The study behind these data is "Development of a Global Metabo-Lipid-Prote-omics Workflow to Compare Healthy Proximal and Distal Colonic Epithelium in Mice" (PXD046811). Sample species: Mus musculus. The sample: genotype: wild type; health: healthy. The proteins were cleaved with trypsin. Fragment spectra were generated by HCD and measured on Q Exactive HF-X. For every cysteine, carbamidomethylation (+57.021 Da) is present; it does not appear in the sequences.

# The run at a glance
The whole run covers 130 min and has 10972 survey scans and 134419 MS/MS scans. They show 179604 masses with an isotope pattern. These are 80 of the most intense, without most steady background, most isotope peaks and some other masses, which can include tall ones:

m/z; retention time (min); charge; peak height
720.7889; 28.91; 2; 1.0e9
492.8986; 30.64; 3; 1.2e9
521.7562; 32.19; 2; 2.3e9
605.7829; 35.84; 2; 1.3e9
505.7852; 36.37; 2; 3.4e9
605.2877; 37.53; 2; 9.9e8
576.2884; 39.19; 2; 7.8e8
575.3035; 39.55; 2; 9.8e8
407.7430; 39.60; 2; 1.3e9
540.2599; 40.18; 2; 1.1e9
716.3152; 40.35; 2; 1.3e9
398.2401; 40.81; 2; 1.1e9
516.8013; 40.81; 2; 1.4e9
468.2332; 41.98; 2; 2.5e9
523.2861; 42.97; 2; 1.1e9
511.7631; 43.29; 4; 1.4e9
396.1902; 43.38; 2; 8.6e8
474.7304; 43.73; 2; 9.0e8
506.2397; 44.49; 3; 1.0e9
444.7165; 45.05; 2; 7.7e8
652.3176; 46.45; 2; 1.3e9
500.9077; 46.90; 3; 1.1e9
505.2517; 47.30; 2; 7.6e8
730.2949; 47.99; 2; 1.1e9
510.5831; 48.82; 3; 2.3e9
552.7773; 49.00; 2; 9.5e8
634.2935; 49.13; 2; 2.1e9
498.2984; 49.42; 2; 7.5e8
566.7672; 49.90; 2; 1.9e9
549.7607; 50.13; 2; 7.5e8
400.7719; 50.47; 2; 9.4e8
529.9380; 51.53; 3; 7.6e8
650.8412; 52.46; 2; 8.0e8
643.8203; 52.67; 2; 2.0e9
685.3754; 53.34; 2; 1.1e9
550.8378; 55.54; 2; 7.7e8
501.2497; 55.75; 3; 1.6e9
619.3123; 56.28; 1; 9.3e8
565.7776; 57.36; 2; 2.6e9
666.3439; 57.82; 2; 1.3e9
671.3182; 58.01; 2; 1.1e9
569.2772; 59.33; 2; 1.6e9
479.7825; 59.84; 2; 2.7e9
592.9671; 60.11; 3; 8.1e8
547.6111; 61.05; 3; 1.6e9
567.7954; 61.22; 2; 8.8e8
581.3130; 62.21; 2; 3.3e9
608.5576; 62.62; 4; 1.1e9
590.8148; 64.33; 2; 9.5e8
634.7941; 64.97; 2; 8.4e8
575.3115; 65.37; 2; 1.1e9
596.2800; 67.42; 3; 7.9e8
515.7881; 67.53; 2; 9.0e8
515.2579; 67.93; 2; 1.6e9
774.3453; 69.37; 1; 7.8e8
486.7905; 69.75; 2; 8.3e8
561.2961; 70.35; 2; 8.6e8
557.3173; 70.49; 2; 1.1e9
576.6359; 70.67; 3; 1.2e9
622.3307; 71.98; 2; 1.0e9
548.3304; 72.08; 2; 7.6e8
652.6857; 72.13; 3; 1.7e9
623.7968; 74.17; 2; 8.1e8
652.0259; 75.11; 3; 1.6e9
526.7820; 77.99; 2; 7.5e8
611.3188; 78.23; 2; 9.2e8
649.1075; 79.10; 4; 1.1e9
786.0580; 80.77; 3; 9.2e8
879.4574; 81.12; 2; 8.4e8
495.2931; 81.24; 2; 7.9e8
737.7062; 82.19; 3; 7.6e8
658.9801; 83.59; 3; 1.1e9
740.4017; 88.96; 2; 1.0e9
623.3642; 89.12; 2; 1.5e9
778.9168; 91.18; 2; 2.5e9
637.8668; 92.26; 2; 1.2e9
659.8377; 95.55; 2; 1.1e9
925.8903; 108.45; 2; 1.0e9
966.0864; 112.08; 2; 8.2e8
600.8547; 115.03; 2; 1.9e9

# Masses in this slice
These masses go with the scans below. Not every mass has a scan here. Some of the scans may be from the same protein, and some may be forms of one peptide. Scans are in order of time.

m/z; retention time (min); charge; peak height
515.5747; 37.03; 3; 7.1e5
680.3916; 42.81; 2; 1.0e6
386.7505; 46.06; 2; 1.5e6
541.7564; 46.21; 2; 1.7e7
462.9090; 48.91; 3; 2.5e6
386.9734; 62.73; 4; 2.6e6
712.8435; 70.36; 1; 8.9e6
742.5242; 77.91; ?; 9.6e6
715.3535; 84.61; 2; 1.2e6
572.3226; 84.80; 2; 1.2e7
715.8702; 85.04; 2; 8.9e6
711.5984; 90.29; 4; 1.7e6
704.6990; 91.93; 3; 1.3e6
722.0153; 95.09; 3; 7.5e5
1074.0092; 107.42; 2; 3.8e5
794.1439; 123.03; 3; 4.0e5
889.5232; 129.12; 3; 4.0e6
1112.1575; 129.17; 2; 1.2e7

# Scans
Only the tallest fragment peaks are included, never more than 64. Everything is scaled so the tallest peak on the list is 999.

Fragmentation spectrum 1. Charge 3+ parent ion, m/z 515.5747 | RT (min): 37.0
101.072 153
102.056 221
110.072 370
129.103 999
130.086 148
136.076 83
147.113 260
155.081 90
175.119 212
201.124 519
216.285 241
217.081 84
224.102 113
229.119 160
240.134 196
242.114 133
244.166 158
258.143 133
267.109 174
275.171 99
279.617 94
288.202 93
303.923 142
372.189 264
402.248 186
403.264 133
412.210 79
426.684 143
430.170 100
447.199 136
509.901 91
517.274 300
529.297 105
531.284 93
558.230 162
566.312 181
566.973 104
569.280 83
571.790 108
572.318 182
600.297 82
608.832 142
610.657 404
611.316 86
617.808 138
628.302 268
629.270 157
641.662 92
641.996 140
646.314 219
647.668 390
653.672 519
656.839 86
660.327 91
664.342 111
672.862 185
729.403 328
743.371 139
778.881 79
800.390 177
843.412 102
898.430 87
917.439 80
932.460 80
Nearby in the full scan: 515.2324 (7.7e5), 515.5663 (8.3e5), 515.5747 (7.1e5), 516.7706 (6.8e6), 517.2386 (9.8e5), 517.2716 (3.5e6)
Assigned peaks: immonium H at 110.072 | immonium E at 102.056 | y(1) at 175.119 | b(10) 2+ at 629.270 | immonium Q at 101.072 | y(4) at 531.284 | y(2) at 288.202 | y(5) at 660.327 | parent-NH3 3+ at 509.901 | y(7) at 917.439
Peptide candidates: {"(pyro)-QIHEHEQENELR": 0.30}
Likely co-fragmented peptide: HEYQANGPEDLNR/3 at m/z 514.90, with b(2) at 267.109 | y(3) at 402.248 | b(3) at 430.170 | y(4) at 517.274 | b(4) at 558.230 | y(5) at 646.314 | y(6) at 743.371 | y(7) at 800.390

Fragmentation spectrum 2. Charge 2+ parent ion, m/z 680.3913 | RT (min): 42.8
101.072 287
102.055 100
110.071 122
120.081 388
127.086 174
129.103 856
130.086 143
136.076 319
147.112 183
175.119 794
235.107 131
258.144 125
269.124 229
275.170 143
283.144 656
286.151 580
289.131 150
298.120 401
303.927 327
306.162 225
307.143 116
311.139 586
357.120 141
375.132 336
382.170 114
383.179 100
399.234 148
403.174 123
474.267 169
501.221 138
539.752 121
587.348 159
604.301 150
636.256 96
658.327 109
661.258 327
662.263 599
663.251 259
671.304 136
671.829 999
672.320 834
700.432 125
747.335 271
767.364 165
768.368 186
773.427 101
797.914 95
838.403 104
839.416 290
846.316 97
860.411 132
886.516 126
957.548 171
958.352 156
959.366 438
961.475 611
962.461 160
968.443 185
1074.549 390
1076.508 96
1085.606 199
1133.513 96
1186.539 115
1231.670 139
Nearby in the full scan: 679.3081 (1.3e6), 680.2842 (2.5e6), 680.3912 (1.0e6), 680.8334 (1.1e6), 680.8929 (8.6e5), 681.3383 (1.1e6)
Assigned peaks: y(1)-H2O at 129.103 | immonium F at 120.081 | immonium Q at 101.072 | b(9) at 1085.606 | y(1) at 147.112 | b(8) at 957.548 | y(4) at 474.267 | y(5) at 587.348 | y(1)-NH3 at 130.086 | y(2) at 275.170 | y(10) at 1231.670 | b(7) at 886.516 | y(2)-NH3 at 258.144 | y(6) at 700.432 | b(6) at 773.427
Peptide candidates: {"KFQQQILAQQK": 0.90}

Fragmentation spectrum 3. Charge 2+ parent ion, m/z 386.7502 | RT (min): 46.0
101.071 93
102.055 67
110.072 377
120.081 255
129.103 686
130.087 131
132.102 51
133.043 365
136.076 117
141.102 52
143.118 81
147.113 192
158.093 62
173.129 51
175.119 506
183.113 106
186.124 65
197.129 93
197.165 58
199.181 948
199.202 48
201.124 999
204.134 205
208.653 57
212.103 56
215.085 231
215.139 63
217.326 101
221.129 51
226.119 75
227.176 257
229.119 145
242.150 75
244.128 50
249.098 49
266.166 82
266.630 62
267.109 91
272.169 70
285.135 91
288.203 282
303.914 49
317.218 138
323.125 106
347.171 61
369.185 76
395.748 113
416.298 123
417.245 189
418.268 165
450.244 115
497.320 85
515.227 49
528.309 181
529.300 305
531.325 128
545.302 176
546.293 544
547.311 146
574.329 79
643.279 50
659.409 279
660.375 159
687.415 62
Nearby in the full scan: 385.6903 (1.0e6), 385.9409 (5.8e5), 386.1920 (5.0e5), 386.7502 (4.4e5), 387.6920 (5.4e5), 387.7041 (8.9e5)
Assigned peaks: y(4)-NH3 2+ at 201.124 | a(2) at 199.181 | y(1)-H2O at 129.103 | y(5)-NH3 at 529.300 | y(6) at 659.409 | b(2) at 227.176 | y(2) at 204.134 | y(1) at 147.113 | y(4) at 418.268 | y(3) at 317.218 | y(1)-NH3 at 130.087 | immonium Q at 101.071 | y(2)-H2O at 186.124
Peptide candidates: {"LLQTIGK": 0.99}

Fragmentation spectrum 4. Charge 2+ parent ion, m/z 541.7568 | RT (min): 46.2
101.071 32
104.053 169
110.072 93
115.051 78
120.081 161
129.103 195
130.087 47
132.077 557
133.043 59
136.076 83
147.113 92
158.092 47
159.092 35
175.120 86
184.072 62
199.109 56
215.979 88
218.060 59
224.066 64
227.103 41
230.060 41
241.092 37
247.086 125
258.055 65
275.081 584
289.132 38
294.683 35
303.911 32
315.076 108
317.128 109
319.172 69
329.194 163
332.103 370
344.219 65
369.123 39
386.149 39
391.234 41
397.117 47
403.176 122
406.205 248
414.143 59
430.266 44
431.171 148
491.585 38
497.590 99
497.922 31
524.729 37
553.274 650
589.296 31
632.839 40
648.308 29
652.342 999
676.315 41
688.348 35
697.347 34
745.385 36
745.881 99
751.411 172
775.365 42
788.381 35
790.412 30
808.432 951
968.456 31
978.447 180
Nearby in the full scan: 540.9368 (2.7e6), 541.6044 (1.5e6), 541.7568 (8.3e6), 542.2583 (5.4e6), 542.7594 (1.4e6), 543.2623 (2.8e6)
Assigned peaks: y(6) at 652.342 | y(8) at 808.432 | y(5) at 553.274 | b(2) at 275.081 | b(3) at 332.103 | y(4) at 406.205 | y(7) at 751.411 | immonium F at 120.081 | b(4) at 431.171 | a(2) at 247.086 | a(4) at 403.176 | internal CGV at 317.128 | b(3)-NH3 at 315.076 | y(1) at 175.120 | y(3) at 319.172 | b(2)-NH3 at 258.055 | immonium C(cam) at 133.043 | internal CG at 218.060 | b(4)-NH3 at 414.143 | y(1)-NH3 at 158.092 | y(9) at 968.456
Peptide candidates: {"NCGVVFSSGR": 0.99}

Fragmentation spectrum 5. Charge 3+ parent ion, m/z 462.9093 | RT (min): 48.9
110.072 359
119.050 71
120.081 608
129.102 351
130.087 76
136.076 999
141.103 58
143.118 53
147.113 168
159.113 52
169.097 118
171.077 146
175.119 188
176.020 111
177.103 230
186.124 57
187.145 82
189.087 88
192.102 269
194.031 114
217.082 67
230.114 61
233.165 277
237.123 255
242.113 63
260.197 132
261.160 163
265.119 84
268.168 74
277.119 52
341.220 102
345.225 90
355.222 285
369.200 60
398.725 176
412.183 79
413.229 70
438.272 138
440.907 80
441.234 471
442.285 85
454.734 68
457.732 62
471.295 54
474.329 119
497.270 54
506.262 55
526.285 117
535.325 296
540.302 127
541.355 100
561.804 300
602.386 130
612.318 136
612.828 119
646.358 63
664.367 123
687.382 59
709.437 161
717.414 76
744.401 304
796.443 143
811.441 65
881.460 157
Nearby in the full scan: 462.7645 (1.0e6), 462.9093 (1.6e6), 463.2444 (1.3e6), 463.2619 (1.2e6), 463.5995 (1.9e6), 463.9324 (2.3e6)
Assigned peaks: immonium Y at 136.076 | y(8) 2+ at 441.234 | immonium H at 110.072 | y(7) at 744.401 | y(11) 2+ at 561.804 | a(2) at 237.123 | y(1) at 175.119 | y(8) at 881.460 | y(10) 2+ at 526.285 | y(3) at 345.225 | b(2) at 265.119 | internal TAG at 230.114 | y(6) at 687.382 | b(5) at 506.262
Peptide candidates: {"YTAGIHGNEVLGR": 0.99}

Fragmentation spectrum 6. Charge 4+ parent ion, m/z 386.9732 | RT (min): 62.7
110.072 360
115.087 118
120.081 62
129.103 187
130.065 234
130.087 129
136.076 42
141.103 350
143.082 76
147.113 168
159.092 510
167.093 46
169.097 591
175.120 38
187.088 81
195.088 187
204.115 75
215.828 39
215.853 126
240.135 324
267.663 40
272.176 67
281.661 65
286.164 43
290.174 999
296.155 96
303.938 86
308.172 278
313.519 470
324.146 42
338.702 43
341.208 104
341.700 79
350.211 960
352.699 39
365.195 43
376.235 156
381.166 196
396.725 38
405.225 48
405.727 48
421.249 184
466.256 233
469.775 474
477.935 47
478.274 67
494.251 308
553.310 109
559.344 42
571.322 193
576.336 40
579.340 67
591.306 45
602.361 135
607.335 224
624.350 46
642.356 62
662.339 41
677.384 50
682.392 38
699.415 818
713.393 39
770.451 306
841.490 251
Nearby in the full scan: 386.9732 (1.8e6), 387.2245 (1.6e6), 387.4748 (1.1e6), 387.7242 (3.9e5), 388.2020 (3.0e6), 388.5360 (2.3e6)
Assigned peaks: y(6) 2+ at 350.211 | y(6) at 699.415 | internal PA at 169.097 | immonium W at 159.092 | y(9) 2+ at 469.775 | y(9) 3+ at 313.519 | immonium H at 110.072 | internal PA-CO at 141.103 | internal PAA at 240.135 | b(4) at 494.251 | y(7) at 770.451 | b(3) at 308.172 | y(8) at 841.490 | a(4) at 466.256 | b(5) at 607.335 | internal GHW at 381.166 | internal GH at 195.088 | y(1)-H2O at 129.103 | y(8) 2+ at 421.249 | y(1) at 147.113 | y(5) at 602.361 | y(1)-NH3 at 130.087 | internal AA-CO at 115.087 | internal PGRLE at 553.310 | y(6)-H2O 2+ at 341.208 | y(6)-NH3 2+ at 341.700 | internal AA at 143.082 | a(5) at 579.340 | y(13) 3+ isotope at 478.274 | y(13) 3+ at 477.935 | internal GH-CO at 167.093 | internal HW at 324.146 | b(6) 2+ at 352.699 | y(6)-NH3 at 682.392
Peptide candidates: {"LGHWLPAAPGRLEK": 0.99}

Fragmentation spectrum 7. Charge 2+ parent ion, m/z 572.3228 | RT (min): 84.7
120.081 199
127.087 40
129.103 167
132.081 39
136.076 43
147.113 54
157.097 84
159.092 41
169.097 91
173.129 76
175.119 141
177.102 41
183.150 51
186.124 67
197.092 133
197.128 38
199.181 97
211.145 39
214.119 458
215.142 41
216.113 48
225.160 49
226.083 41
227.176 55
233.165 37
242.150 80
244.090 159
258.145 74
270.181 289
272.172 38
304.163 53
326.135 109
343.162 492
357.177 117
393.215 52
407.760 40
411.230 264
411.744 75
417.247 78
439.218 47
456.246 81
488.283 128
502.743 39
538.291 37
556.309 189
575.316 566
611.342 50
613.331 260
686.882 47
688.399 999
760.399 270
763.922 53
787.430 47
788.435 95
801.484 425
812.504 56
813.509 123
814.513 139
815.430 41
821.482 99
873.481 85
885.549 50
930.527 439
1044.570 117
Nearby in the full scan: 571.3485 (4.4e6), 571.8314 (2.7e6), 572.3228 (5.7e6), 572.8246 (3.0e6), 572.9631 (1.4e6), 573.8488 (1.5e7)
Assigned peaks: y(6) at 688.399 | y(5) at 575.316 | b(3) at 343.162 | b(2) at 214.119 | y(8) at 930.527 | y(7) at 801.484 | y(1) at 175.119 | b(2)-NH3 at 197.092 | y(4) at 488.283 | internal NEI at 357.177 | y(9) at 1044.570 | b(3)-NH3 at 326.135 | internal IL-CO at 199.181 | b(4) at 456.246 | y(3) at 417.247 | a(2) at 186.124 | internal IL at 227.176 | y(2) at 304.163 | b(4)-NH3 at 439.218
Peptide candidates: {"VNEILSALER": 0.99}

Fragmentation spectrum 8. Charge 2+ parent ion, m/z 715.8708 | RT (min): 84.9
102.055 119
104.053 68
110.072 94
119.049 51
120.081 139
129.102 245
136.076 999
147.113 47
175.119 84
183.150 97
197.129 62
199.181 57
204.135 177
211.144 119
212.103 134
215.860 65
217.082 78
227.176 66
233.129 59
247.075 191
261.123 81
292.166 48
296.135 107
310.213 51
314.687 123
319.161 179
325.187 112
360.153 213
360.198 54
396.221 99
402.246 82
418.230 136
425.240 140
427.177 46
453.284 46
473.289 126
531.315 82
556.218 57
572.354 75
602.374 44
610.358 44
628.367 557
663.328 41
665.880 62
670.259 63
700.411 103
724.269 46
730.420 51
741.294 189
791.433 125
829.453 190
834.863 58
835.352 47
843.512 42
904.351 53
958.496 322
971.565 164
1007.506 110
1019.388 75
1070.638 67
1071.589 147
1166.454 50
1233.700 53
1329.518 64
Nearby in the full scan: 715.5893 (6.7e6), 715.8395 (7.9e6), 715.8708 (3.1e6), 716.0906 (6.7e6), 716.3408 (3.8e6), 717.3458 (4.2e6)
Assigned peaks: y(9) at 958.496 | b(2) at 247.075 | y(8) at 829.453 | y(10) at 1071.589 | y(5) at 473.289 | immonium E at 102.055 | y(7) at 700.411 | y(1) at 175.119 | y(4) at 402.246 | y(6) at 572.354 | immonium M at 104.053
Peptide candidates: {"MDLLEEQVAGAVR": 0.99}
Likely co-fragmented peptide: GTHMENAYDFYKPNLASEYPLVDGK/4 at m/z 715.59, with y(1) at 147.113 | y(2) at 204.135 | b(3) at 296.135 | y(3) at 319.161 | y(4) at 418.230 | b(4) at 427.177 | y(5) at 531.315 | b(5) at 556.218 | y(6) at 628.367 | b(6) at 670.259 | y(7) at 791.433 | y(9) at 1007.506 | b(9) at 1019.388 | b(10) at 1166.454 | b(11) at 1329.518

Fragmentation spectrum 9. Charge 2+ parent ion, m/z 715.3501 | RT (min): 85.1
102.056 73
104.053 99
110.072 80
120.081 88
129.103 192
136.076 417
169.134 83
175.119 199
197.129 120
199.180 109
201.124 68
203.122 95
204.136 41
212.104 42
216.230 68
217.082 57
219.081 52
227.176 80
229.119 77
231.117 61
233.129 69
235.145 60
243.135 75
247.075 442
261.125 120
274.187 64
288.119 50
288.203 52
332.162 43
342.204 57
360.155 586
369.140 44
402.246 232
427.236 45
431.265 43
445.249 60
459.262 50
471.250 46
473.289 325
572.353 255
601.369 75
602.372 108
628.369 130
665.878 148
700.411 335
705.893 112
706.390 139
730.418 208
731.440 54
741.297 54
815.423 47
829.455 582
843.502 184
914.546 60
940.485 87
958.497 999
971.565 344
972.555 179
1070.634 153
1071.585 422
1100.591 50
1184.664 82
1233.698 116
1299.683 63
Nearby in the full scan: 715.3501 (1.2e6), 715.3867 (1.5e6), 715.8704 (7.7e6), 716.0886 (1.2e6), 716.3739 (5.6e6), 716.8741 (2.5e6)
Assigned peaks: nothing assigned
Peptide candidates: no confident match

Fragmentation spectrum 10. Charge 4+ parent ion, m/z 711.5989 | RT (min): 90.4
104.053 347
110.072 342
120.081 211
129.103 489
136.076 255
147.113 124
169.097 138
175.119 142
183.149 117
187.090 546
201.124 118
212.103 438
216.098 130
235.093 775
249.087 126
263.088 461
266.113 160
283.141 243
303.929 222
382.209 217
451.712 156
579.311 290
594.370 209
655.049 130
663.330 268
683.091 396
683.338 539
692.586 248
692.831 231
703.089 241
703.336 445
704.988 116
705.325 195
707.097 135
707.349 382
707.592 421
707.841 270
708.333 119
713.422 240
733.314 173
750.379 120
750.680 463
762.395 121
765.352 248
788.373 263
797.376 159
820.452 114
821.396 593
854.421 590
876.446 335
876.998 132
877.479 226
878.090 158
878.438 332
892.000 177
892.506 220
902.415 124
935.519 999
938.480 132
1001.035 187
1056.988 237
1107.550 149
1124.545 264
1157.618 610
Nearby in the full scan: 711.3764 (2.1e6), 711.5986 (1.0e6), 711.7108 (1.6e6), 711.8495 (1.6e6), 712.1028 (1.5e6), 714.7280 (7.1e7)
Assigned peaks: y(22) 3+ at 821.396 | y(23) 3+ at 854.421 | y(25) 4+ isotope at 683.338 | y(20) 3+ at 750.680 | b(2) at 212.103 | y(25) 4+ at 683.091 | parent-NH3 4+ at 707.349 | immonium H at 110.072 | b(21)-NH3 2+ at 1124.545 | y(21) 3+ at 788.373 | immonium Y at 136.076 | y(7) at 765.352 | b(3) at 283.141 | y(19) 2+ at 1056.988 | b(4) at 382.209 | immonium F at 120.081 | y(19) 3+ isotope at 705.325 | y(13) 2+ at 733.314 | b(3)-NH3 at 266.113 | y(14) 2+ at 797.376 | y(24) 3+ at 878.090 | y(8) 2+ at 451.712 | y(1) at 175.119 | parent-H2O 4+ at 707.097 | y(8) at 902.415 | y(6) at 708.333 | y(19) 3+ at 704.988
Peptide candidates: {"NPAVVLHGYEAVKEAFTDHGEEFAGR": 0.90}

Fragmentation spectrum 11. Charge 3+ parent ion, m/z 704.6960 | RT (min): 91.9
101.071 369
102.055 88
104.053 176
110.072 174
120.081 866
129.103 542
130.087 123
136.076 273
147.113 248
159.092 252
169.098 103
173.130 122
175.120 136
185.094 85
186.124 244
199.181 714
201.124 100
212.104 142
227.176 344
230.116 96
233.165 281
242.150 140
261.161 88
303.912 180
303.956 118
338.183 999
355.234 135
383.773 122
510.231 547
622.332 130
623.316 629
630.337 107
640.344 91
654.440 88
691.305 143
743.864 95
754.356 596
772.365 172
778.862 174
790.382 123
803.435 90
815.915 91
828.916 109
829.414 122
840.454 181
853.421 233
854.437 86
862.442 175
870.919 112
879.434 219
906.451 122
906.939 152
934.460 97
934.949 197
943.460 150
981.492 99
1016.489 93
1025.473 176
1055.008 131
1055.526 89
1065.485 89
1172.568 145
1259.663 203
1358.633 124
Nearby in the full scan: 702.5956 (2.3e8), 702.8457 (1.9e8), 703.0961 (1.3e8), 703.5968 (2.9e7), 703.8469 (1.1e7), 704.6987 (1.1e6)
Assigned peaks: y(2) at 338.183 | immonium F at 120.081 | a(2) at 199.181 | y(5) at 623.316 | y(6) at 754.356 | y(4) at 510.231 | immonium Q at 101.071 | b(2) at 227.176 | immonium Y at 136.076 | internal GK at 186.124 | y(7) at 853.421 | y(16) 2+ at 879.434 | b(12) at 1259.663 | y(17)-NH3 2+ at 934.949 | y(9) at 1025.473 | immonium M at 104.053 | y(14) 2+ at 772.365 | y(17) 2+ at 943.460 | internal QT-H2O at 212.104 | internal LQ at 242.150 | y(1) at 175.120 | b(3) at 355.234 | y(16)-NH3 2+ at 870.919 | b(12) 2+ at 630.337 | y(17)-H2O 2+ at 934.460 | internal QT at 230.116 | immonium E at 102.055
Peptide candidates: {"LLQTIGKGEFGDVMLGDYR": 0.99}

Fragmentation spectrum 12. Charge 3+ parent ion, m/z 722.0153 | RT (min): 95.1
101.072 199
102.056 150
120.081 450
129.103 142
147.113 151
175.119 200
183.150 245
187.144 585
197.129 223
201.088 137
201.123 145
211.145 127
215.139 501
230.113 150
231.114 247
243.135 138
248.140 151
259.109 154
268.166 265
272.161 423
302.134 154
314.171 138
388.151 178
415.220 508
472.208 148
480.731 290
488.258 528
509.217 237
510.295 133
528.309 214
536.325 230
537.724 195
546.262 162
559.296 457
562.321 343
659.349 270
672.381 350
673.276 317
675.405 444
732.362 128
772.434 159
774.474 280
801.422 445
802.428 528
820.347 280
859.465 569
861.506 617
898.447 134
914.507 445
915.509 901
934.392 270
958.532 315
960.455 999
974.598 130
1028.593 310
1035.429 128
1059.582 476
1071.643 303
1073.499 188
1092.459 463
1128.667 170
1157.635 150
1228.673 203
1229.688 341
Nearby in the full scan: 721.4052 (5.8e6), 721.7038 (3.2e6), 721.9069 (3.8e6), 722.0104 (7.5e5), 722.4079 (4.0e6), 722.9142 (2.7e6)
Assigned peaks: y(7) at 960.455 | immonium F at 120.081 | y(7) 2+ at 480.731 | y(1) at 175.119 | a(1) at 101.072 | b(9)-H2O at 1073.499 | b(3)-NH3 at 388.151 | b(2)-NH3 at 259.109 | a(2) at 248.140 | immonium E at 102.056 | y(3) at 472.208 | y(5) at 732.362
Peptide candidates: {"QFELSEQTQLPMFLHCR": 0.90}
Likely co-fragmented peptide: REEEEFNTGPLSVLTQSVK/3 at m/z 721.70, with y(1) at 147.113 | y(5) at 562.321 | b(5) at 673.276 | y(6) at 675.405 | y(7) at 774.474 | b(6) at 820.347 | y(8) at 861.506 | b(7) at 934.392 | y(10) at 1071.643 | b(9) at 1092.459 | y(11) at 1128.667

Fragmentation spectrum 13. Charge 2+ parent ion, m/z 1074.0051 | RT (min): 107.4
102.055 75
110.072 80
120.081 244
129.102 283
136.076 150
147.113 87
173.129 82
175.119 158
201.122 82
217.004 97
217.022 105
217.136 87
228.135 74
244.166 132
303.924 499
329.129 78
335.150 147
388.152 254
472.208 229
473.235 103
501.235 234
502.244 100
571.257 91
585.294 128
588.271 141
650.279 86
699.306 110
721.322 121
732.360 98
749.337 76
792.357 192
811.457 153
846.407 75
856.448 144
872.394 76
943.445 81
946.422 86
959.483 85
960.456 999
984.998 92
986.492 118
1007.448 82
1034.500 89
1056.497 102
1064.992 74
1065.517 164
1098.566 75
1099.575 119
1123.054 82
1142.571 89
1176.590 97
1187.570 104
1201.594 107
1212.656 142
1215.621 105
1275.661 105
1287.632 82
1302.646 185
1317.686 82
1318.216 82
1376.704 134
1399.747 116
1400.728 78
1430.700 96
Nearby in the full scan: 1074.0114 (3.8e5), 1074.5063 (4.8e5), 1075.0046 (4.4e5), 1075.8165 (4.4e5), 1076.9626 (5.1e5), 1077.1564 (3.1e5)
Relative to scan 12, the neutral mass is about 17.03 Da lighter. Shared peaks include scan 12's y(1), y(3), y(5) and y(7).
Assigned peaks: y(7) at 960.456 | b(3) at 388.152 | immonium F at 120.081 | b(4) at 501.235 | y(3) at 472.208 | y(10) at 1302.646 | y(1) at 175.119 | y(2) at 335.150 | b(5) at 588.271 | y(4) at 585.294 | b(6)-H2O at 699.306 | y(9) at 1201.594 | b(10) at 1187.570 | y(8)-NH3 at 1056.497 | y(5) at 732.360 | y(11) at 1430.700 | b(8) at 946.422 | internal LS at 201.122 | internal LS-CO at 173.129 | immonium H at 110.072 | immonium E at 102.055 | parent-H2O 2+ at 1064.992
Peptide candidates: {"(pyro)-QFELSEQTQLPMFLHCR": 0.99}

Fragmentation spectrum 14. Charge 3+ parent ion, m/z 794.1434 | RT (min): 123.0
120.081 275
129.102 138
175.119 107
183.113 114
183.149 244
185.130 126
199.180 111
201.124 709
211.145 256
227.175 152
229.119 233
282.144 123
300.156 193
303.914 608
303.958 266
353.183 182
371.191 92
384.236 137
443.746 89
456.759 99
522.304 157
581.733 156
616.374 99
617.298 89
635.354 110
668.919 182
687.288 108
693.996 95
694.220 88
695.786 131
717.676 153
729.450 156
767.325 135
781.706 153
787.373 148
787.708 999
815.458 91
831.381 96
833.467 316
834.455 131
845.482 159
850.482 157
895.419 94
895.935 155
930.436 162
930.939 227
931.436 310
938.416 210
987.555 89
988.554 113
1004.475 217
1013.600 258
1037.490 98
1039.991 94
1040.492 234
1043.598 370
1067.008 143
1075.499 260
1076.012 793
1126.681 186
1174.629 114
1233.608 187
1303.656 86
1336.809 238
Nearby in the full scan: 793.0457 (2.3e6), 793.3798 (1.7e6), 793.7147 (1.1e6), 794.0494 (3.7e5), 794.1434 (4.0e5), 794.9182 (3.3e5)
Assigned peaks: b(10) at 1043.598 | b(8) at 833.467 | y(9) at 1013.600 | y(12) at 1336.809 | y(10) at 1126.681 | y(12) 2+ at 668.919 | b(10) 2+ at 522.304 | y(6) at 729.450 | y(1)-H2O at 129.102 | b(3) at 384.236 | b(6) at 635.354 | y(5) at 616.374 | b(9)-H2O 2+ at 456.759 | b(8)-H2O at 815.458
Peptide candidates: {"RNLPPGPTPLPIIGNILQLDLK at M+1": 0.90}

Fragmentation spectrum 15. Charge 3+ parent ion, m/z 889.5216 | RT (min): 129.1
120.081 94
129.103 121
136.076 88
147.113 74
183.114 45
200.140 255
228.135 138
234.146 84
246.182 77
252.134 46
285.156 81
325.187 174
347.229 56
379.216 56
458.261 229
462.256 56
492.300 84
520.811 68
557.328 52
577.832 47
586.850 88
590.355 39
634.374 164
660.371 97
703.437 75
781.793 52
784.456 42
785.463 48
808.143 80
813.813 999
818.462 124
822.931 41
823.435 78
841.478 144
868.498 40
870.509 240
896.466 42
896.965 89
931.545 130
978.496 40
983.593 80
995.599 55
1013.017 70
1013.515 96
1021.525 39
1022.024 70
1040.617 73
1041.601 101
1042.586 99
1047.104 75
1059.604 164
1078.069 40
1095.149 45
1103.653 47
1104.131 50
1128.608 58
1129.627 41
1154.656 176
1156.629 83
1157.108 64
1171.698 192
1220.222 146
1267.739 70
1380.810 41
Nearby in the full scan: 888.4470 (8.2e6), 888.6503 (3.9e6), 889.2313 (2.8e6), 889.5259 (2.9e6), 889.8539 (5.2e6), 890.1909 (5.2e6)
Assigned peaks: y(23) 3+ at 813.813 | a(2) at 200.140 | y(22) 2+ at 1171.698 | b(3) at 325.187 | y(9) at 1059.604 | y(23) 2+ at 1220.222 | b(2) at 228.135 | y(8) at 931.545 | y(7) at 818.462 | y(1)-H2O at 129.103 | y(9)-H2O at 1041.601 | y(9)-NH3 at 1042.586 | y(10) 2+ at 586.850 | y(2) at 234.146 | internal IGN at 285.156 | y(6) at 703.437 | y(1) at 147.113 | b(13) at 1267.739 | y(3) at 347.229 | y(4) at 462.256 | y(18) 2+ at 995.599 | y(14) 2+ at 785.463 | internal PPG at 252.134 | y(5) at 590.355
Peptide candidates: {"NLPPGPTPLPIIGNILQLDLKDISK": 0.99}

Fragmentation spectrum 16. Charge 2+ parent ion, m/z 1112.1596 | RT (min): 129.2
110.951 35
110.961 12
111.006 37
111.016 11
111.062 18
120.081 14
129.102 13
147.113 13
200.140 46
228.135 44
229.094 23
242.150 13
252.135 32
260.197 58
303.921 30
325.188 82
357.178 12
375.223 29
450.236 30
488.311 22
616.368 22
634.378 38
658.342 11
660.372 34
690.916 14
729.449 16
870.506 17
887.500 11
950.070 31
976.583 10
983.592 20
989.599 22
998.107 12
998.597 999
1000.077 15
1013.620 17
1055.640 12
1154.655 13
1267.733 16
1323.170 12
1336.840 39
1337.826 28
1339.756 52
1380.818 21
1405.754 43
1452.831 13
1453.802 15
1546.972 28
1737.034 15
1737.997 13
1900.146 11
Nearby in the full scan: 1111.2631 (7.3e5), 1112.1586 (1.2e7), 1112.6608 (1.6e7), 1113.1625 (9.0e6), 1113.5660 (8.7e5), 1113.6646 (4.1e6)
Relative to scan 15, the neutral mass is about 443.24 Da lighter. The peaks in common include scan 15's b(2), b(3), b(13) and y(1). Moved by the same mass, divided by the ion's charge: that scan's y(6) to 260.197 (y(2) here), y(7) to 375.223 (y(3) here), y(8) to 488.311 (y(4) here), y(9) to 616.368 (y(5) here), y(22) 2+ to 950.070 (y(18) 2+ here).
Assigned peaks: y(19) 2+ at 998.597 | b(3) at 325.188 | y(2) at 260.197 | a(2) at 200.140 | b(2) at 228.135 | internal PPG at 252.135 | y(18) 2+ at 950.070 | internal PPGPT at 450.236 | y(3) at 375.223 | y(14) at 1546.972 | y(5) at 616.368 | y(19)-H2O 2+ at 989.599 | y(4) at 488.311 | b(13) at 1267.733 | y(6) at 729.449 | internal LQ at 242.150 | y(1)-H2O at 129.102 | y(1) at 147.113 | internal QLD at 357.178 | b(9) at 887.500
Peptide candidates: {"NLPPGPTPLPIIGNILQLDLK": 0.99}

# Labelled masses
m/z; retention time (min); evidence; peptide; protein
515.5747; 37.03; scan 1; (pyro)-QIHEHEQENELR (only a guess); Taok3, if the peptide is right
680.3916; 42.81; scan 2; KFQQQILAQQK; Taok3
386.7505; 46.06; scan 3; LLQTIGK; Csk
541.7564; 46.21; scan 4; NCGVVFSSGR; Cyp2c65
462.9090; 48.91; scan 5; YTAGIHGNEVLGR; Aebp1
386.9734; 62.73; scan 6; LGHWLPAAPGRLEK; Emilin1
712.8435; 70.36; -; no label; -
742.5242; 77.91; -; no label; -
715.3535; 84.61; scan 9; no label; -
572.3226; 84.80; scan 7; VNEILSALER; Emilin1
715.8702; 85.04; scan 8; MDLLEEQVAGAVR; Emilin1
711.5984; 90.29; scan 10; NPAVVLHGYEAVKEAFTDHGEEFAGR; Cyp2c65
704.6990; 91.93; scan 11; LLQTIGKGEFGDVMLGDYR; Csk
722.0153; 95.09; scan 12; QFELSEQTQLPMFLHCR; Tatdn1
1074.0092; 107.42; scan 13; (pyro)-QFELSEQTQLPMFLHCR; Tatdn1
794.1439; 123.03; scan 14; RNLPPGPTPLPIIGNILQLDLK at M+1; Cyp2c65
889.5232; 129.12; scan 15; NLPPGPTPLPIIGNILQLDLKDISK; Cyp2c65
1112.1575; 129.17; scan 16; NLPPGPTPLPIIGNILQLDLK; Cyp2c65

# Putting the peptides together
- Scans 3 and 11: 2 peptides of Tyrosine-protein kinase CSK (Csk, P41241). These scans cover residues 197-215 of its 450 residues.
- Scans 4, 10, 14, 15 and 16: 5 peptides of unspecific monooxygenase (Cyp2c65, Q148B1). These scans cover residues 27-52, 72-97 and 109-118 of its 490 residues.
- Scans 6, 7 and 8: 3 peptides of EMILIN-1 (Emilin1, Q99K41). These scans cover residues 436-449, 465-477 and 494-503 of its 1017 residues.